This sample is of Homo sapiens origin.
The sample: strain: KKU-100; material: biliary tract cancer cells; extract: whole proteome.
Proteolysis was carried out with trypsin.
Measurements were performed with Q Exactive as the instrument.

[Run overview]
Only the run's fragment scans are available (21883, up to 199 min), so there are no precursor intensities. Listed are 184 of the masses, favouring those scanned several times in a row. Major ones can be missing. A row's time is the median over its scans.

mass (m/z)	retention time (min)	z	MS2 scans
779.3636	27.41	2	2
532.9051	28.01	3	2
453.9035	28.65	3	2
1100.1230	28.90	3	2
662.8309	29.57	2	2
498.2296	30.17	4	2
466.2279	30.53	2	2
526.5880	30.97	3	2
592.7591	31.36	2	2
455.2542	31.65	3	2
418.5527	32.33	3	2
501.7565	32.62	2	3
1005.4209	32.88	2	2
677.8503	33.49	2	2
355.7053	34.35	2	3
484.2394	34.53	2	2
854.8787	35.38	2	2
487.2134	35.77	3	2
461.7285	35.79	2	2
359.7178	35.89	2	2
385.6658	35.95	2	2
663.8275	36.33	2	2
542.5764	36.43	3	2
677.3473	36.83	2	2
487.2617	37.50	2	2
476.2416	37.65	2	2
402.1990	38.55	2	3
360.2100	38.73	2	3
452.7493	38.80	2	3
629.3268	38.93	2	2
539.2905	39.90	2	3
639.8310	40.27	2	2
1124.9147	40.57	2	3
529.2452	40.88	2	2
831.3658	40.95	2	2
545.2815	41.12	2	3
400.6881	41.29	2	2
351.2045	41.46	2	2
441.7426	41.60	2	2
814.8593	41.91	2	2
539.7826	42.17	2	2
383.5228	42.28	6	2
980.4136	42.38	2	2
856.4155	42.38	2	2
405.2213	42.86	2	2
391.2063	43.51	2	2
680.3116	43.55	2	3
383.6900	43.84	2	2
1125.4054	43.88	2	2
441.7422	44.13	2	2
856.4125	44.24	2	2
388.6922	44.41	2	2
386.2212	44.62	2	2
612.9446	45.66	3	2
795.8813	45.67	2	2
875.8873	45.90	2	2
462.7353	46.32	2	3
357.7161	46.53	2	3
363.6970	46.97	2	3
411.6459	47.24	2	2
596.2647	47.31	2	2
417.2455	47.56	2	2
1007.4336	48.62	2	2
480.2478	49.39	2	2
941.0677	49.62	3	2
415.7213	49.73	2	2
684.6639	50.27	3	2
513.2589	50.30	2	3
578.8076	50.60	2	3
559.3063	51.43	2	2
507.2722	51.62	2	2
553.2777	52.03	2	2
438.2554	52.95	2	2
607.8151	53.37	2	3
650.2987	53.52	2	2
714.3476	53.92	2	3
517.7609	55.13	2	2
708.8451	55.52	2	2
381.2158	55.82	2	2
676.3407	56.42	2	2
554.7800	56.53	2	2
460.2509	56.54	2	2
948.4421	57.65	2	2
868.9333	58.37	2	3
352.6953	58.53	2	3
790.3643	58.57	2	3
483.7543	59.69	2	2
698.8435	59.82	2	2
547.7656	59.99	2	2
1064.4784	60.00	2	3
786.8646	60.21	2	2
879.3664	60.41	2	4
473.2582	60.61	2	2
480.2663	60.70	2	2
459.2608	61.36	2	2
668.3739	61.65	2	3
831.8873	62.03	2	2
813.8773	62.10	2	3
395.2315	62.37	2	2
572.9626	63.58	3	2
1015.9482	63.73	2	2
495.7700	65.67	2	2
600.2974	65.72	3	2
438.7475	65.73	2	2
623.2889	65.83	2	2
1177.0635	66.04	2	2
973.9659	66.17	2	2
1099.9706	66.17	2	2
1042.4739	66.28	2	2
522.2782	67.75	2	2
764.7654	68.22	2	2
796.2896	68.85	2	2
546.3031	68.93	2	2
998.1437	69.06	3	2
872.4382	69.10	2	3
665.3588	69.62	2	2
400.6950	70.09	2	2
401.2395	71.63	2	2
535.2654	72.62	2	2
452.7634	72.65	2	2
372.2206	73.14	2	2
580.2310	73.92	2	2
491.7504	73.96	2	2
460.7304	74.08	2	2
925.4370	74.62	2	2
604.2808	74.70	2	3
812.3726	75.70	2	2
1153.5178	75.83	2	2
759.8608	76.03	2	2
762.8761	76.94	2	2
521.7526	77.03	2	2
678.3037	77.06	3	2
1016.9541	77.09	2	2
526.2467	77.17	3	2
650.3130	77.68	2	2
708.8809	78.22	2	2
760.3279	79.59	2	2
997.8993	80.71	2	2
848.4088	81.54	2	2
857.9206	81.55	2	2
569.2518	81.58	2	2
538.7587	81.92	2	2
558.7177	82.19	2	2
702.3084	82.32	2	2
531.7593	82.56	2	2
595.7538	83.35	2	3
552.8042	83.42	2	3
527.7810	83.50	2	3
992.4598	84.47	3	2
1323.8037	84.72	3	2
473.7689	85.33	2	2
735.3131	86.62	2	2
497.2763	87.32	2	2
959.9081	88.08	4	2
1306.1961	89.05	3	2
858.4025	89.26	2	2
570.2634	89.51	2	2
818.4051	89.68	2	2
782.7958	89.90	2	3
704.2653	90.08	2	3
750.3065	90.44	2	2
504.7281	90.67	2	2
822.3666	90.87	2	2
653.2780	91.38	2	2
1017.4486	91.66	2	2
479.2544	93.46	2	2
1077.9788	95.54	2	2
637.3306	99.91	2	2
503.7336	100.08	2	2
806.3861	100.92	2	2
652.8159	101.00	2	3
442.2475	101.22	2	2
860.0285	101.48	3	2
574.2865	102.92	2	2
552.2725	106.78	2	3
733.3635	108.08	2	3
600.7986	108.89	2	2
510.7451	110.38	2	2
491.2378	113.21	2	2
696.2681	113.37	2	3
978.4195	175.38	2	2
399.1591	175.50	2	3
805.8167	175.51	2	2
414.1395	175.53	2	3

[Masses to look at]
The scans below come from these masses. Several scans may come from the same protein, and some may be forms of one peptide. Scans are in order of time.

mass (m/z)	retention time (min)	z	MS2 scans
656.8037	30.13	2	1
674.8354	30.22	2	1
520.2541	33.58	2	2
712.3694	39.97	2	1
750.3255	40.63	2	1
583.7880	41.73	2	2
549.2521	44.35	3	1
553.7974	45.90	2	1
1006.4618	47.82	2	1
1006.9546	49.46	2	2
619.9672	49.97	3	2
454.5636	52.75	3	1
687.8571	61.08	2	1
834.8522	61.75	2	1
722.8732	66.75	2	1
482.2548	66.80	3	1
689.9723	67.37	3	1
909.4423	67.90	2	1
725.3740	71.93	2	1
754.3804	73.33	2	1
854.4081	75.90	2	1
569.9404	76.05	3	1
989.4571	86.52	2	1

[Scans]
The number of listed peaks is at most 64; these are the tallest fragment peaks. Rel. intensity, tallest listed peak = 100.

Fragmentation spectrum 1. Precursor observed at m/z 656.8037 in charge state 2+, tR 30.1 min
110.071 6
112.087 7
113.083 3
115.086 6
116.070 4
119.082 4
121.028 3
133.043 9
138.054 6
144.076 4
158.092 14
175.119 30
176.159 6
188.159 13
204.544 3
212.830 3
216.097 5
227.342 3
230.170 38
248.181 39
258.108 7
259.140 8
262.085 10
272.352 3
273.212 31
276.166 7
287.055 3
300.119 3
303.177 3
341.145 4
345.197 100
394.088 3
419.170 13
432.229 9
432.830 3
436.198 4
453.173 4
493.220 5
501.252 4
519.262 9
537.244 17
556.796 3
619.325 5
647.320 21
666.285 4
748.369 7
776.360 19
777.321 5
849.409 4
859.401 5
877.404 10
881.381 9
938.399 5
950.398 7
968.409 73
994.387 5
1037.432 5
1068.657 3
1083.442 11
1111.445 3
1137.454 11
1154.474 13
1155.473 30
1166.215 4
Identified fragments:
  175.119 y1
  276.166 y2
  436.198 y3
  537.244 y4
  666.285 y5
  881.381 y7
  968.409 y8
  345.197 b1
  432.229 b2
  519.262 b3
  647.320 b4
  776.360 b5
  877.404 b6
  1037.432 b7
  158.092 y1-NH3
  259.140 y2-NH3
  419.170 y3-NH3
  777.321 y6-NH3
  950.398 y8-H2O
  501.252 b3-H2O
  859.401 b6-H2O
  619.325 a4
  748.369 a5
  849.409 a6
  216.097 int(SQ)
  258.108 int(QE)
  262.085 int(TC(+57.02))
  112.087 imm R-NH3
  133.043 imm C(cam)
  230.170 cleaved tag
Interpretation: (+229.16)-N(+0.98)SSQETC(+57.02)TR (confidence 0.99)

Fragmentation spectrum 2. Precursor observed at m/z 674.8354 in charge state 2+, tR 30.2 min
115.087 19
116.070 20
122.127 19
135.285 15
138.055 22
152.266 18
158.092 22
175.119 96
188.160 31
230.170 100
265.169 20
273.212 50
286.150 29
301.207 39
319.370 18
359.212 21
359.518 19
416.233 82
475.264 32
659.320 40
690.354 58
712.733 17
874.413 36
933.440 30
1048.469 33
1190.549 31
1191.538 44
Identified fragments:
  175.119 y1
  475.264 y4
  690.354 y6
  933.440 y8
  1048.469 y9
  301.207 b1
  416.233 b2
  659.320 b4
  874.413 b6
  158.092 y1-NH3
  286.150 y2-NH3
  273.212 a1
  230.170 cleaved tag
Interpretation: (+229.16)-AN(+0.98)QDTNTAQR (confidence 0.99)

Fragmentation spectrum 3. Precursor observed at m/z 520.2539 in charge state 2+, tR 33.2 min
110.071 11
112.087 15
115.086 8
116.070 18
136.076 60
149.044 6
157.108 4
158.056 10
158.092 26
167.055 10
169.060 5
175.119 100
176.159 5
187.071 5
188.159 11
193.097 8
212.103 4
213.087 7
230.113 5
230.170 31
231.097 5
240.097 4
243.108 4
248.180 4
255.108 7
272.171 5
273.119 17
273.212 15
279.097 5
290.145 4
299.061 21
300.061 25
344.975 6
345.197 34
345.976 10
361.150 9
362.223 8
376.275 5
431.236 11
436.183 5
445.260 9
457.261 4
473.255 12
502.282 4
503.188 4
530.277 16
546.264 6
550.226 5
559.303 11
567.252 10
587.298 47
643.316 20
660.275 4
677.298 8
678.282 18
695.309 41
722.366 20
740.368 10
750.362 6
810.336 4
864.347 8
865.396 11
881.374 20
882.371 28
Identified fragments:
  175.119 y1
  290.145 y2
  567.252 y5
  695.309 y6
  345.197 b1
  473.255 b2
  530.277 b3
  587.298 b4
  750.362 b5
  865.396 b6
  157.108 y1-H2O
  158.092 y1-NH3
  273.119 y2-NH3
  436.183 y3-NH3
  550.226 y5-NH3
  677.298 y6-H2O
  678.282 y6-NH3
  445.260 a2
  502.282 a3
  559.303 a4
  722.366 a5
  243.108 int(QGG)
  279.097 int(YD)
  112.087 imm R-NH3
  136.076 imm Y
  230.170 cleaved tag
Interpretation: (+229.16)-N(+0.98)QGGYDR (confidence 0.99)

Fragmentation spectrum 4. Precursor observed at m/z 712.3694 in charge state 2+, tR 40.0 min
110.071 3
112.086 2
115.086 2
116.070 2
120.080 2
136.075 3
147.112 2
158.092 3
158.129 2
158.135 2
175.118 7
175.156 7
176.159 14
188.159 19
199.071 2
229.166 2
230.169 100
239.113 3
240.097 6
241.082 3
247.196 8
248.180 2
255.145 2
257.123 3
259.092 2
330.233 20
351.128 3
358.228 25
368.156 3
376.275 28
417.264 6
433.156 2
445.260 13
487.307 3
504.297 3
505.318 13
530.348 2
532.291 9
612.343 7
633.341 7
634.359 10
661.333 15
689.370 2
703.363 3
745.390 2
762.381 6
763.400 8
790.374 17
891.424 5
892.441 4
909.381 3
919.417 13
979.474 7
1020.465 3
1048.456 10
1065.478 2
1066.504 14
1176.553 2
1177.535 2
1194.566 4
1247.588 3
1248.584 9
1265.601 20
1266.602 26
Identified fragments:
  376.275 y1
  505.318 y2
  634.359 y3
  763.400 y4
  892.441 y5
  979.474 y6
  1066.504 y7
  358.228 b1
  445.260 b2
  532.291 b3
  661.333 b4
  790.374 b5
  919.417 b6
  1048.456 b7
  487.307 y2-H2O
  745.390 y4-H2O
  330.233 a1
  417.264 a2
  504.297 a3
  633.341 a4
  762.381 a5
  891.424 a6
  1020.465 a7
  703.363 prec-H2O^2
  241.082 int(EE-H2O)
  259.092 int(EE)
  433.156 int(SSEE)
  230.169 cleaved tag
Interpretation: (+229.16)-QSSEEEEK(+229.16) (confidence 0.99)

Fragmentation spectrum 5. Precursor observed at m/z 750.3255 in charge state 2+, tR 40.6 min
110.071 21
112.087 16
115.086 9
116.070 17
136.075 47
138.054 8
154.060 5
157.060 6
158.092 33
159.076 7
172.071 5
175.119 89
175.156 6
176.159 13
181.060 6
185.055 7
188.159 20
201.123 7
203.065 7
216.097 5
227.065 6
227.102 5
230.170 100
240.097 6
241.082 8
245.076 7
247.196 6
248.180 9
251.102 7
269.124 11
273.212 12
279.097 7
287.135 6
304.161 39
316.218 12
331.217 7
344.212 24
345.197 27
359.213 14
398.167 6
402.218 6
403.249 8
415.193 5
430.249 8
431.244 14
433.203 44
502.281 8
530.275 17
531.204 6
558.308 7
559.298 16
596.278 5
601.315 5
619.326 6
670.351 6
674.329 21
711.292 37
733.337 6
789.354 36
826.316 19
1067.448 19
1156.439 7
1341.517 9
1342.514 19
Identified fragments:
  175.119 y1
  304.161 y2
  433.203 y3
  711.292 y5
  826.316 y6
  1156.439 y9
  344.212 b1
  431.244 b2
  559.298 b3
  674.329 b4
  789.354 b5
  1067.448 b7
  158.092 y1-NH3
  287.135 y2-NH3
  415.193 y3-H2O
  531.204 y4-NH3
  316.218 a1
  403.249 a2
  216.097 int(SQ)
  227.065 int(DE-H2O)
  245.076 int(DE)
  251.102 int(DY-CO)
  279.097 int(DY)
  112.087 imm R-NH3
  136.075 imm Y
  230.170 cleaved tag
Interpretation: (+229.16)-NSQDDYDEER (confidence 0.99)

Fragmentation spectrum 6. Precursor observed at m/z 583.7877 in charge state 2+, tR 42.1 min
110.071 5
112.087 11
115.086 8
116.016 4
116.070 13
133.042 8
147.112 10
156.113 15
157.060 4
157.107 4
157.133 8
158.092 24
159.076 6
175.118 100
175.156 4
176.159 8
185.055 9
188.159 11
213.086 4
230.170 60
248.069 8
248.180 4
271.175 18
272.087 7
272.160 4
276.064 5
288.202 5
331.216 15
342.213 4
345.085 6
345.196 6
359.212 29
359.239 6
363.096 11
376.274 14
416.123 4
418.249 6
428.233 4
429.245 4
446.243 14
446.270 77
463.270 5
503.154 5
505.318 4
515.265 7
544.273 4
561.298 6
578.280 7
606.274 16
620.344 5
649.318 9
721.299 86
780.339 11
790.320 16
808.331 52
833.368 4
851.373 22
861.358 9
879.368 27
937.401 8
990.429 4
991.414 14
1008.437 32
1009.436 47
Identified fragments:
  175.118 y1
  288.202 y2
  359.239 y3
  446.270 y4
  561.298 y5
  359.212 b1
  446.243 b2
  606.274 b3
  721.299 b4
  808.331 b5
  879.368 b6
  157.107 y1-H2O
  158.092 y1-NH3
  271.175 y2-NH3
  342.213 y3-NH3
  429.245 y4-NH3
  544.273 y5-NH3
  428.233 b2-H2O
  790.320 b5-H2O
  861.358 b6-H2O
  331.216 a1
  418.249 a2
  578.280 a3
  780.339 a5
  851.373 a6
  159.076 int(SA)
  248.069 int(SC(+57.02))
  272.160 int(SAL)
  276.064 int(C(+57.02)D)
  345.085 int(SC(+57.02)D-H2O)
  363.096 int(SC(+57.02)D)
  112.087 imm R-NH3
  133.042 imm C(cam)
  230.170 cleaved tag
Interpretation: (+229.16)-ESC(+57.02)DSALR (confidence 0.99)

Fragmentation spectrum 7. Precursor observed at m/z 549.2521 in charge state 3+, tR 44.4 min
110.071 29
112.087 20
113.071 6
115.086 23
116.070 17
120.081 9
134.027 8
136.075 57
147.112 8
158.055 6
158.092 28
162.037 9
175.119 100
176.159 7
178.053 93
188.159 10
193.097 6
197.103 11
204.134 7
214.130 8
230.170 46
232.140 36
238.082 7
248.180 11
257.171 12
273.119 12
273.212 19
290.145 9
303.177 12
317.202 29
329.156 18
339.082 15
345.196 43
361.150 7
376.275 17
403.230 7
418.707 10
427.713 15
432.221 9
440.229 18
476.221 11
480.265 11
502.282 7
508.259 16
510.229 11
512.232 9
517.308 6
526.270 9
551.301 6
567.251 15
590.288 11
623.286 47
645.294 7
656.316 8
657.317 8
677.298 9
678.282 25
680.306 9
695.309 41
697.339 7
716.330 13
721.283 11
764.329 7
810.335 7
Relative to scan 3, this peptide measures about 606.24 Da heavier. Recurring here: that scan's y1, y2, y5 and y6.
Identified fragments:
  175.119 y1
  290.145 y2
  510.229 y4
  567.251 y5
  695.309 y6
  810.335 y7
  512.232 y9^2
  345.196 b1
  508.259 b2
  623.286 b3
  680.306 b4
  418.707 b5^2
  476.221 b6^2
  158.092 y1-NH3
  273.119 y2-NH3
  677.298 y6-H2O
  678.282 y6-NH3
  317.202 a1
  480.265 a2
  214.130 int(GR)
  329.156 int(N(+0.98)GR)
  112.087 imm R-NH3
  136.075 imm Y
  230.170 cleaved tag
Interpretation: (+229.16)-DYN(+0.98)GRN(+0.98)QGGYDR (confidence 0.99)

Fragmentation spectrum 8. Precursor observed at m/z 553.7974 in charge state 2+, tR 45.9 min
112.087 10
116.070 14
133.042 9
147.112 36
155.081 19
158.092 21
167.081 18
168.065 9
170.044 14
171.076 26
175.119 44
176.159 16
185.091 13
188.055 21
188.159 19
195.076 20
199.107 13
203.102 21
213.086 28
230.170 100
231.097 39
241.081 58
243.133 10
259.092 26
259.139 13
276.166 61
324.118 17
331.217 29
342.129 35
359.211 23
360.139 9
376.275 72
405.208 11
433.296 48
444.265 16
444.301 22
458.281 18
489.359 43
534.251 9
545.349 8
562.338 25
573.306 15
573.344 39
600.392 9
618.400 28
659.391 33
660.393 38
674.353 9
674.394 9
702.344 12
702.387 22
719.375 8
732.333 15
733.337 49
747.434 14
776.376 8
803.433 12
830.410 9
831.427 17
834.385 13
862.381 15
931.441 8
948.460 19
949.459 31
Identified fragments:
  175.119 y1
  276.166 y2
  405.208 y3
  534.251 y4
  776.376 y6
  331.217 b1
  444.301 b2
  573.344 b3
  702.387 b4
  831.427 b5
  158.092 y1-NH3
  259.139 y2-NH3
  545.349 a3
  674.394 a4
  803.433 a5
  342.129 int(EET-H2O)
  360.139 int(EET)
  112.087 imm R-NH3
  230.170 cleaved tag
Interpretation: (+229.16)-TLEEETR (confidence 0.99)

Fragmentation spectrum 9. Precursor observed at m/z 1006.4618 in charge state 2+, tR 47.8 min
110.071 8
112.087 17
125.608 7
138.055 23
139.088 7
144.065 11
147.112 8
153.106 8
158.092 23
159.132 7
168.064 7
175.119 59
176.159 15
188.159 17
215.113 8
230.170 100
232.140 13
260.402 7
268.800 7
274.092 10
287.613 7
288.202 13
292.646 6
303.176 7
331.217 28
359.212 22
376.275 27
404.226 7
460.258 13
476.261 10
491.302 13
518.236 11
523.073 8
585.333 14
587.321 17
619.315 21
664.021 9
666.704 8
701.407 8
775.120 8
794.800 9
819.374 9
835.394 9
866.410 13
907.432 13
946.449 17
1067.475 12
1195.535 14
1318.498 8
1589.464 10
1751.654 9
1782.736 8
Identified fragments:
  175.119 y1
  232.140 y2
  303.176 y3
  404.226 y4
  619.315 y7
  835.394 y9
  1067.475 y11
  1195.535 y12
  359.212 b1
  460.258 b2
  158.092 y1-NH3
  215.113 y2-NH3
  331.217 a1
  112.087 imm R-NH3
  230.170 cleaved tag
Interpretation: (+229.16)-ETENNQMTSESGATAGR (confidence 0.99)

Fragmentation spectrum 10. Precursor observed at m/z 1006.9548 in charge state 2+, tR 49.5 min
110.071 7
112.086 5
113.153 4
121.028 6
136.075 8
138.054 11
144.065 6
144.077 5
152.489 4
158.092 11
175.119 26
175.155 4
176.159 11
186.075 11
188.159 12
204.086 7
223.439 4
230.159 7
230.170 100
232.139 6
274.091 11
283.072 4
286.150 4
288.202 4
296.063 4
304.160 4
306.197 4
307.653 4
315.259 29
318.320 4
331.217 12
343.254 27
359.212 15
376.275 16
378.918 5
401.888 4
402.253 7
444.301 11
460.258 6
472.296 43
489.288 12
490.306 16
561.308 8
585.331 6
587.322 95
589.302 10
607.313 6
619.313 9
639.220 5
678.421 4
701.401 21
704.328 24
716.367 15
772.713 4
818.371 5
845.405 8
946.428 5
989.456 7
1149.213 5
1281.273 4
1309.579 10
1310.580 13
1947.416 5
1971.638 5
Relative to scan 9, the neutral mass is about 0.99 Da heavier. The peaks in common include that scan's b1, b2, y1, y2 and y7.
Identified fragments:
  175.119 y1
  232.139 y2
  619.313 y7
  1309.579 y13
  359.212 b1
  460.258 b2
  589.302 b3
  704.328 b4
  818.371 b5
  946.428 b6
  158.092 y1-NH3
  286.150 y3-NH3
  331.217 a1
  561.308 a3
  112.086 imm R-NH3
  230.170 cleaved tag
  1310.580 y13 iso1
Interpretation: (+229.16)-ETEN(+0.98)NQMTSESGATAGR (confidence 0.99)

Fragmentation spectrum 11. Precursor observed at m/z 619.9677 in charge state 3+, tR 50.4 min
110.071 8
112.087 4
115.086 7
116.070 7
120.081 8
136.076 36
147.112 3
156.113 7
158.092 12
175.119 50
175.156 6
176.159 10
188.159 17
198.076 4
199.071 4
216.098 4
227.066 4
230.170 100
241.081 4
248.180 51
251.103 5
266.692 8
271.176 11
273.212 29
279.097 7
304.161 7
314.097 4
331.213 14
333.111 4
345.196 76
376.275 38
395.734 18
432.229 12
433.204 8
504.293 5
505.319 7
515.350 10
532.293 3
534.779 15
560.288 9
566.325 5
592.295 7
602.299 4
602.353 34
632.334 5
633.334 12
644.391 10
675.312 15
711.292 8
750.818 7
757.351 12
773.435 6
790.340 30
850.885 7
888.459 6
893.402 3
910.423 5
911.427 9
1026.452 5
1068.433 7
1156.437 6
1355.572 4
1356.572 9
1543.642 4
Identified fragments:
  376.275 y1
  266.692 y2^2
  331.213 y3^2
  395.734 y4^2
  534.779 y6^2
  592.295 y7^2
  757.351 y10^2
  345.196 b1
  432.229 b2
  560.288 b3
  675.312 b4
  790.340 b5
  1068.433 b7
  515.350 y2-NH3
  644.391 y3-NH3
  773.435 y4-NH3
  888.459 y5-NH3
  532.293 a3
  112.087 imm R-NH3
  136.076 imm Y
  230.170 cleaved tag
Interpretation: (+229.16)-N(+0.98)SQDDYDEERK(+229.16) (confidence 0.99)

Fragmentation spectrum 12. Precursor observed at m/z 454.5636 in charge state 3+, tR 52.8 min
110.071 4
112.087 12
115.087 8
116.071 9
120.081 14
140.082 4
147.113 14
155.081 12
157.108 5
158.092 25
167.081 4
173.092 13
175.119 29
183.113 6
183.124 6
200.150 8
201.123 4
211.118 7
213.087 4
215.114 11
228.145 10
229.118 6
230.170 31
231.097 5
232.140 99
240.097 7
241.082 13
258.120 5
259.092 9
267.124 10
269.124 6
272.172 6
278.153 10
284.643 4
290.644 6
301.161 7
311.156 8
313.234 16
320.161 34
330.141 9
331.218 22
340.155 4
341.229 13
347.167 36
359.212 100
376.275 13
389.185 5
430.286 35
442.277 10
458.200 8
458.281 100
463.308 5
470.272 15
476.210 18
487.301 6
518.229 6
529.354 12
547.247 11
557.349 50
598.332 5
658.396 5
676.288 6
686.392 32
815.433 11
Identified fragments:
  175.119 y1
  232.140 y2
  347.167 y3
  476.210 y4
  547.247 y5
  676.288 y6
  359.212 b1
  458.281 b2
  557.349 b3
  686.392 b4
  815.433 b5
  157.108 y1-H2O
  158.092 y1-NH3
  215.114 y2-NH3
  330.141 y3-NH3
  458.200 y4-H2O
  331.218 a1
  430.286 a2
  529.354 a3
  658.396 a4
  201.123 int(VE-CO)
  229.118 int(VE)
  231.097 int(EE-CO)
  241.082 int(EE-H2O)
  259.092 int(EE)
  112.087 imm R-NH3
  230.170 cleaved tag
Interpretation: (+229.16)-EVVEEAEN(+0.98)GR (confidence 0.99)

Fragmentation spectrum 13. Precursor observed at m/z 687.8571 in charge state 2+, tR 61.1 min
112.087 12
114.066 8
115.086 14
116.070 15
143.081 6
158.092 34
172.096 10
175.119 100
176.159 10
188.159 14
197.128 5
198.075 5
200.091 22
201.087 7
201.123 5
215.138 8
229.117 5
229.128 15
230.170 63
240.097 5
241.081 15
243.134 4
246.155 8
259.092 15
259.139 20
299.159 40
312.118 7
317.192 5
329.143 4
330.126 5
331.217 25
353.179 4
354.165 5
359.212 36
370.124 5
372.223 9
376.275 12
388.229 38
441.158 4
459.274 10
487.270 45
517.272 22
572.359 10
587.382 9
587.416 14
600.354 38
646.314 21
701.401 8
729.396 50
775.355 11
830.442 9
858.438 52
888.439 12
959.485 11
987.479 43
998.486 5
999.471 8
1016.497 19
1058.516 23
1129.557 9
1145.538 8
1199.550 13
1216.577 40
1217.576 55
Identified fragments:
  175.119 y1
  246.155 y2
  317.192 y3
  388.229 y4
  517.272 y5
  259.139 y5^2
  646.314 y6
  775.355 y7
  888.439 y8
  1016.497 y9
  359.212 b1
  487.270 b2
  600.354 b3
  729.396 b4
  858.438 b5
  987.479 b6
  1058.516 b7
  1129.557 b8
  158.092 y1-NH3
  229.128 y2-NH3
  998.486 y9-H2O
  999.471 y9-NH3
  331.217 a1
  459.274 a2
  572.359 a3
  701.401 a4
  830.442 a5
  959.485 a6
  115.086 int(AA-CO)
  143.081 int(AA)
  201.087 int(EA)
  215.138 int(LE-CO)
  241.081 int(EE-H2O)
  243.134 int(LE)
  259.092 int(EE)
  312.118 int(EEA-H2O)
  330.126 int(EEA)
  112.087 imm R-NH3
  230.170 cleaved tag
Interpretation: (+229.16)-EQLEEEAAAR (confidence 0.99)

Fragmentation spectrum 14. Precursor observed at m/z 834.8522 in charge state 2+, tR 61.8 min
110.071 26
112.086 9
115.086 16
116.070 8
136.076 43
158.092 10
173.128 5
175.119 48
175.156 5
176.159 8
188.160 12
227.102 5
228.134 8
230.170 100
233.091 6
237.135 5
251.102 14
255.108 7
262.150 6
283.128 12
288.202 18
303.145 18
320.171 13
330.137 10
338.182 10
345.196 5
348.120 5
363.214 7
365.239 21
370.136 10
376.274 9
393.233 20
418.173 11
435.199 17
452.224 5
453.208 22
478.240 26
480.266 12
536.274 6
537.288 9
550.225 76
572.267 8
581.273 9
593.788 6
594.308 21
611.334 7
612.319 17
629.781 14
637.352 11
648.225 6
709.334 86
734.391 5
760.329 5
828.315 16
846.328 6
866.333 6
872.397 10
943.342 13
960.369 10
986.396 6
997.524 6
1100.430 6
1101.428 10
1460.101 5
Identified fragments:
  960.369 y7
  393.233 b1
  480.266 b2
  537.288 b3
  594.308 b4
  709.334 b5
  872.397 b6
  572.267 b8^2
  629.781 b9^2
  943.342 y7-NH3
  365.239 a1
  435.199 int(N(+0.98)YR)
  550.225 int(N(+0.98)YRD)
  112.086 imm R-NH3
  136.076 imm Y
  230.170 cleaved tag
Interpretation: (+229.16)-YSGGN(+0.98)YRDN(+0.98)YDN (confidence 0.70); else (+229.16)-YSGGN(+0.98)YRDNYDN(+0.98) (confidence 0.25)
The peaks do not settle the modification site.

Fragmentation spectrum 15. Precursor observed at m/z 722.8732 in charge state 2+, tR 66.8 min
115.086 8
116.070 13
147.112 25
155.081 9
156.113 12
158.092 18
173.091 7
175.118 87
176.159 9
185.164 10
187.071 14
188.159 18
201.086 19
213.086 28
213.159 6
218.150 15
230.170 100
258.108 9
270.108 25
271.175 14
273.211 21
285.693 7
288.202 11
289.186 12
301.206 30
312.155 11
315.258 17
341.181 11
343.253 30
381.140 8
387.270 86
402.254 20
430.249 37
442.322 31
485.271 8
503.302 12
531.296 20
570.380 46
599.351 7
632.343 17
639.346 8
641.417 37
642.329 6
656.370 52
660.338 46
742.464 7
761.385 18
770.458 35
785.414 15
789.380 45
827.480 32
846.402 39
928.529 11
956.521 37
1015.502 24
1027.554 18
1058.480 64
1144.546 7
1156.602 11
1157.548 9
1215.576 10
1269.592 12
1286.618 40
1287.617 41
Identified fragments:
  175.118 y1
  288.202 y2
  387.270 y3
  599.351 y5
  656.370 y6
  785.414 y7
  1015.502 y9
  1144.546 y10
  301.206 b1
  430.249 b2
  531.296 b3
  660.338 b4
  789.380 b5
  846.402 b6
  1058.480 b8
  1157.548 b9
  158.092 y1-NH3
  271.175 y2-NH3
  485.271 y4-NH3
  639.346 y6-NH3
  642.329 b4-H2O
  273.211 a1
  402.254 a2
  503.302 a3
  632.343 a4
  761.385 a5
  155.081 int(GP)
  185.164 int(VL-CO)
  187.071 int(EG)
  213.086 int(PD)
  213.159 int(VL)
  270.108 int(GPD)
  312.155 int(PDV)
  230.170 cleaved tag
Interpretation: (+229.16)-AETEEGPDVLR (confidence 0.90)

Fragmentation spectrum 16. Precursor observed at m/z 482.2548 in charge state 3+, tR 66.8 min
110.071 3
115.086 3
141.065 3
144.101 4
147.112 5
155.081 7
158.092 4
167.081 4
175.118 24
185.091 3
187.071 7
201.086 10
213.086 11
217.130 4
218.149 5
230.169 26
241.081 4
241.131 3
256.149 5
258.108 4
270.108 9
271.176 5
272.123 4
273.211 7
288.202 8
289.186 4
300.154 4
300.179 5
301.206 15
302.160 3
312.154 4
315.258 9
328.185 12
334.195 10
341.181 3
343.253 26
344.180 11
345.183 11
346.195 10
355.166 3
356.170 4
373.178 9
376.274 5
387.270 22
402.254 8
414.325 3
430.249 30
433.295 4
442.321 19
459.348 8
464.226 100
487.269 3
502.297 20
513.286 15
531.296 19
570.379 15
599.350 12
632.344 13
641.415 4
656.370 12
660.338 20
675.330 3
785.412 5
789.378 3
Same neutral mass as scan 15, at another charge and at about the same time. Recurring here: scan 15's b4, b5, y1, y2, y3, y5, y6 and y7.
Identified fragments:
  175.118 y1
  288.202 y2
  387.270 y3
  502.297 y4
  599.350 y5
  300.179 y5^2
  656.370 y6
  785.412 y7
  301.206 b1
  430.249 b2
  531.296 b3
  660.338 b4
  789.378 b5
  158.092 y1-NH3
  271.176 y2-NH3
  513.286 b3-H2O
  273.211 a1
  402.254 a2
  632.344 a4
  270.108 int(GPD)
  312.154 int(PDV)
  328.185 int(DVL)
  230.169 cleaved tag
Interpretation: (+229.16)-AETEEGPDVLR (confidence 0.99)

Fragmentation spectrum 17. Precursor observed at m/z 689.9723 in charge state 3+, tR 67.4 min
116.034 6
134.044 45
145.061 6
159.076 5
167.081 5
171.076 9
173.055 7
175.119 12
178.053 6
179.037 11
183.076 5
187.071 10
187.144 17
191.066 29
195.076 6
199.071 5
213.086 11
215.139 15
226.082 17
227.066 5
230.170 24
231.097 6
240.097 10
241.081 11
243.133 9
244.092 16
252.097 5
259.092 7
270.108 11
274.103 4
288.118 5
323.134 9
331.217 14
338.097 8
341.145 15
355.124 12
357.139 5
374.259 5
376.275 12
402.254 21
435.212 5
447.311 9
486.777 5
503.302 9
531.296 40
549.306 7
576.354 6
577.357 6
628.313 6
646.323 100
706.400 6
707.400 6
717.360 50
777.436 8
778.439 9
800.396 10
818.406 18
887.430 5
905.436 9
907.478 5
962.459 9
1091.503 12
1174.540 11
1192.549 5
Identified fragments:
  134.044 y1
  191.066 y2
  331.217 b1
  402.254 b2
  531.296 b3
  646.323 b4
  717.360 b5
  818.406 b6
  905.436 b7
  962.459 b8
  1091.503 b9
  1192.549 b10
  116.034 y1-H2O
  173.055 y2-H2O
  244.092 y3-H2O
  628.313 b4-H2O
  800.396 b6-H2O
  887.430 b7-H2O
  1174.540 b10-H2O
  374.259 a2
  503.302 a3
  145.061 int(SG)
  159.076 int(N(+0.98)A-CO)
  187.071 int(N(+0.98)A)
  187.144 int(TL-CO)
  213.086 int(ET-H2O)
  215.139 int(TL)
  231.097 int(ET)
  241.081 int(EE-H2O)
  243.133 int(LE)
  259.092 int(EE)
  270.108 int(N(+0.98)AT-H2O)
  274.103 int(SGE)
  288.118 int(N(+0.98)AT)
  230.170 cleaved tag
Interpretation: (+229.16)-TAEN(+0.98)ATSGETLEENEAGD (confidence 0.99)

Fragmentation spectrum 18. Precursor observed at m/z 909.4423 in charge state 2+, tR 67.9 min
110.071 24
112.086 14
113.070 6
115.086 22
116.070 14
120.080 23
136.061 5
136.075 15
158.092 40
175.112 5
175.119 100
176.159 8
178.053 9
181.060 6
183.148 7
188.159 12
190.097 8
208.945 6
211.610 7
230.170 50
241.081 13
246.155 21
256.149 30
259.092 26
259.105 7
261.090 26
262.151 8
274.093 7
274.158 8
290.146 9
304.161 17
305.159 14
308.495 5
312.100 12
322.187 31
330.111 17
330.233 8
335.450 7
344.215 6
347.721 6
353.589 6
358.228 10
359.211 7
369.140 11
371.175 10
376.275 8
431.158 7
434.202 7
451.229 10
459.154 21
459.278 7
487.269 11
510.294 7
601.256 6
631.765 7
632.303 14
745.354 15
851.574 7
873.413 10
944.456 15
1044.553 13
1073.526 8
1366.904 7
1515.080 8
Identified fragments:
  175.119 y1
  246.155 y2
  632.303 y6
  1073.526 y11
  358.228 b1
  487.269 b2
  745.354 b4
  873.413 b6
  944.456 b7
  158.092 y1-NH3
  330.233 a1
  459.278 a2
  112.086 imm R-NH3
  230.170 cleaved tag
Interpretation: (+229.16)-QEEEAGALEAGEEAR (confidence 0.80)

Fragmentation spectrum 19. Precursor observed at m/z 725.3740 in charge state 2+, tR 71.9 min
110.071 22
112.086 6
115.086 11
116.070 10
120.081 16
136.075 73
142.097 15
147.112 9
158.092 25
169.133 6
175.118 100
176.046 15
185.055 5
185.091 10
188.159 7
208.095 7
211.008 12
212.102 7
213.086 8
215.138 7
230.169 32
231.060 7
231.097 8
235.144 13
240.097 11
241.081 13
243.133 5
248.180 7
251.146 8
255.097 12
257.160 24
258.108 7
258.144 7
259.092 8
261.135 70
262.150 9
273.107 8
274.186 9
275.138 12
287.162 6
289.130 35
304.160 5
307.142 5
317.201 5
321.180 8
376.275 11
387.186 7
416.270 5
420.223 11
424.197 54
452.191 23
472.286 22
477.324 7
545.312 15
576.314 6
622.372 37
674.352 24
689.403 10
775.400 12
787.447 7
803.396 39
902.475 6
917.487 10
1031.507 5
Identified fragments: none
Interpretation: no reliable match

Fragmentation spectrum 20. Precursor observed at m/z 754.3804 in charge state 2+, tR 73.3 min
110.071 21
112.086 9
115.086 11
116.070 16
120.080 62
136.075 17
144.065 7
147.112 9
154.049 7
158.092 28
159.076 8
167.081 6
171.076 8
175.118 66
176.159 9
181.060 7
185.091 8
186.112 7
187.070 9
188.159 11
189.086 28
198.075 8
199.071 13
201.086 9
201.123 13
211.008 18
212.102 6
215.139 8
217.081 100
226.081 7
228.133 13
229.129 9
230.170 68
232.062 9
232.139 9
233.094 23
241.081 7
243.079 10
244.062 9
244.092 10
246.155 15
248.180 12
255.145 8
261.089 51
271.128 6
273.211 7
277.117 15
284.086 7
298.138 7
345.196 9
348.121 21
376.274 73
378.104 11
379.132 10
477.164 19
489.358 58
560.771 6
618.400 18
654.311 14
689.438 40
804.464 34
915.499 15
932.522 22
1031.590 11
Identified fragments:
  376.274 y1
  489.358 y2
  618.400 y3
  689.438 y4
  804.464 y5
  932.522 y6
  1031.590 y7
  217.081 b2
  348.121 b3
  477.164 b4
  915.499 y6-NH3
  199.071 b2-H2O
  189.086 a2
  230.170 cleaved tag
Interpretation: SEMEVQDAELK(+229.16) (confidence 0.99)

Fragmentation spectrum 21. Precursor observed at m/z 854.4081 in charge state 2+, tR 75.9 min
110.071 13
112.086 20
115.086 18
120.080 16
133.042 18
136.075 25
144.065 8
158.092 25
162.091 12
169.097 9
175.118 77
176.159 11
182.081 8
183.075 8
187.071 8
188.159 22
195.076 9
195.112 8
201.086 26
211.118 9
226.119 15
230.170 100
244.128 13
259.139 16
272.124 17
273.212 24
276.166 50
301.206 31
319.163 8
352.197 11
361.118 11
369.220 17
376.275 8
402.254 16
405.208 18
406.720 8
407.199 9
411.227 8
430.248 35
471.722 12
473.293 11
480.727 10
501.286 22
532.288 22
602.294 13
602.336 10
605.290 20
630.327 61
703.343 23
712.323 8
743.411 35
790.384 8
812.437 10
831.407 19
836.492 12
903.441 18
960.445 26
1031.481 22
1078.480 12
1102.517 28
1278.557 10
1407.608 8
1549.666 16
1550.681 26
Identified fragments:
  175.118 y1
  276.166 y2
  405.208 y3
  605.290 y5
  1078.480 y9
  1278.557 y11
  1407.608 y12
  301.206 b1
  430.248 b2
  501.286 b3
  630.327 b4
  743.411 b5
  903.441 b6
  158.092 y1-NH3
  259.139 y2-NH3
  273.212 a1
  402.254 a2
  473.293 a3
  602.336 a4
  272.124 int(AEA)
  361.118 int(C(+57.02)AE)
  112.086 imm R-NH3
  133.042 imm C(cam)
  230.170 cleaved tag
Interpretation: (+229.16)-AEAELC(+57.02)AEAEETR (confidence 0.99)

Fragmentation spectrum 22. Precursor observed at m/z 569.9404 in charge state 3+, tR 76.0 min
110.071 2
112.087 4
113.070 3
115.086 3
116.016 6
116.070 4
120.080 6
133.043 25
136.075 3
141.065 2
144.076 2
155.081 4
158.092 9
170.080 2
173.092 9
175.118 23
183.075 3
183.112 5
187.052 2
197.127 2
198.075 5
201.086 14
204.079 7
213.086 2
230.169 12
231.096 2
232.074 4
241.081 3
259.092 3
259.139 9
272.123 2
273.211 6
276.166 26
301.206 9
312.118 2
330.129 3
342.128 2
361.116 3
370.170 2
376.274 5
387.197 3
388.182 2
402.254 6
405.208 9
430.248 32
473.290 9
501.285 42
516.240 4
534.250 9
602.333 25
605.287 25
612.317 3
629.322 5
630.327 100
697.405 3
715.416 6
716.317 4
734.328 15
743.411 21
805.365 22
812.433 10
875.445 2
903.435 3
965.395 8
Same neutral mass as scan 21, at another charge and at about the same time. Shared peaks include that scan's b3, b4, b5, b6, y1, y2, y3 and y5.
Identified fragments:
  175.118 y1
  276.166 y2
  405.208 y3
  534.250 y4
  605.287 y5
  734.328 y6
  805.365 y7
  965.395 y8
  301.206 b1
  430.248 b2
  501.285 b3
  630.327 b4
  743.411 b5
  903.435 b6
  158.092 y1-NH3
  259.139 y2-NH3
  387.197 y3-H2O
  388.182 y3-NH3
  516.240 y4-H2O
  716.317 y6-H2O
  612.317 b4-H2O
  273.211 a1
  402.254 a2
  473.290 a3
  602.333 a4
  715.416 a5
  875.445 a6
  173.092 int(EA-CO)
  183.075 int(EA-H2O)
  201.086 int(EA)
  204.079 int(C(+57.02)A-CO)
  213.086 int(ET-H2O)
  231.096 int(ET)
  232.074 int(C(+57.02)A)
  241.081 int(EE-H2O)
  259.092 int(EE)
  272.123 int(AEA)
  312.118 int(EAE-H2O)
  330.129 int(EAE)
  361.116 int(C(+57.02)AE)
  112.087 imm R-NH3
  133.043 imm C(cam)
  230.169 cleaved tag
Interpretation: (+229.16)-AEAELC(+57.02)AEAEETR (confidence 0.99)

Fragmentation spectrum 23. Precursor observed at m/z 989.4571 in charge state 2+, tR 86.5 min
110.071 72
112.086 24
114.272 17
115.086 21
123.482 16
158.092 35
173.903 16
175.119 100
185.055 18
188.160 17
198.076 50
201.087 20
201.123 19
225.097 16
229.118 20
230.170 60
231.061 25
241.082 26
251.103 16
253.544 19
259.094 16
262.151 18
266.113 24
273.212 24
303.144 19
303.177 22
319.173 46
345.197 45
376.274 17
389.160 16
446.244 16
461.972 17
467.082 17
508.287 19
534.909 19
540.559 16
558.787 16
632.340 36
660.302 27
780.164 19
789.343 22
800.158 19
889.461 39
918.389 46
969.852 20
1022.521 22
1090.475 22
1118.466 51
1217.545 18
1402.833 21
Identified fragments:
  175.119 y1
  319.173 y3
  632.340 y6
  345.197 b1
  660.302 b4
  789.343 b5
  918.389 b6
  1118.466 b8
  1217.545 b9
  158.092 y1-NH3
  446.244 a2
  1090.475 a8
  112.086 imm R-NH3
  230.170 cleaved tag
Interpretation: (+229.16)-DEGEEEAEVELAESGR (confidence 0.99)

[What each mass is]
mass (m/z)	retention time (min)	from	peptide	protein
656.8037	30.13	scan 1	(+229.16)-N(+0.98)SSQETC(+57.02)TR	NADSYN1
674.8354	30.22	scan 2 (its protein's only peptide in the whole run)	(+229.16)-AN(+0.98)QDTNTAQR	IQGAP3 (rests on one peptide)
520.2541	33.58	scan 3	(+229.16)-N(+0.98)QGGYDR	RBM3
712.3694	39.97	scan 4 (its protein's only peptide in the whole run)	(+229.16)-QSSEEEEK(+229.16)	SLC39A7 (rests on one peptide)
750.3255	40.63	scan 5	(+229.16)-NSQDDYDEER	SRP72
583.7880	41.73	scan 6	(+229.16)-ESC(+57.02)DSALR	CAPZA1
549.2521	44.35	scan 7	(+229.16)-DYN(+0.98)GRN(+0.98)QGGYDR	RBM3
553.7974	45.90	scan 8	(+229.16)-TLEEETR	MYH14
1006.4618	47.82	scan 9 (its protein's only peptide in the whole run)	(+229.16)-ETENNQMTSESGATAGR	PJA2 (rests on one peptide)
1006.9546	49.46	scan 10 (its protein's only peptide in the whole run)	(+229.16)-ETEN(+0.98)NQMTSESGATAGR	PJA2 (rests on one peptide)
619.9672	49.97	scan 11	(+229.16)-N(+0.98)SQDDYDEERK(+229.16)	SRP72
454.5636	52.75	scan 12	(+229.16)-EVVEEAEN(+0.98)GR	PTMA
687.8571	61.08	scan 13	(+229.16)-EQLEEEAAAR	MYH14
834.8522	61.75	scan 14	(+229.16)-YSGGN(+0.98)YRDN(+0.98)YDN (site uncertain)	RBM3
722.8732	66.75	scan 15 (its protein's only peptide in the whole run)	(+229.16)-AETEEGPDVLR	SEC23A (rests on one peptide)
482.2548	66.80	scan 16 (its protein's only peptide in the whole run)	(+229.16)-AETEEGPDVLR	SEC23A (rests on one peptide)
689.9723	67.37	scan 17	(+229.16)-TAEN(+0.98)ATSGETLEENEAGD	PA2G4
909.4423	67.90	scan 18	(+229.16)-QEEEAGALEAGEEAR (uncertain)	MYH14, if the peptide is right
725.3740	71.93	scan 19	no label	-
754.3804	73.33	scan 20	SEMEVQDAELK(+229.16)	PA2G4
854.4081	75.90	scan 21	(+229.16)-AEAELC(+57.02)AEAEETR	MYH14
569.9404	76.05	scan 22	(+229.16)-AEAELC(+57.02)AEAEETR	MYH14
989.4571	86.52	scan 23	(+229.16)-DEGEEEAEVELAESGR	MYH14

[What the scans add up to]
- Scans 3, 7 and 14: 3 peptides of RNA-binding protein 3 (RBM3, P98179). These scans cover residues 134-157 of its 157 residues.
- Scans 5 and 11: 2 peptides of Signal recognition particle subunit SRP72 (SRP72, O76094). These scans cover residues 138-148 of its 671 residues.
- Scans 8, 13, 21, 22 and 23: 4 peptides of Myosin-14 (MYH14, Q7Z406). These scans cover residues 72-87, 915-927, 1199-1205 and 1367-1376 of its 1995 residues. Scan 18 may belong here too.
- Scans 17 and 20: 2 peptides of Proliferation-associated protein 2G4 (PA2G4, Q9UQ80). These scans cover residues 345-355 and 377-394 of its 394 residues.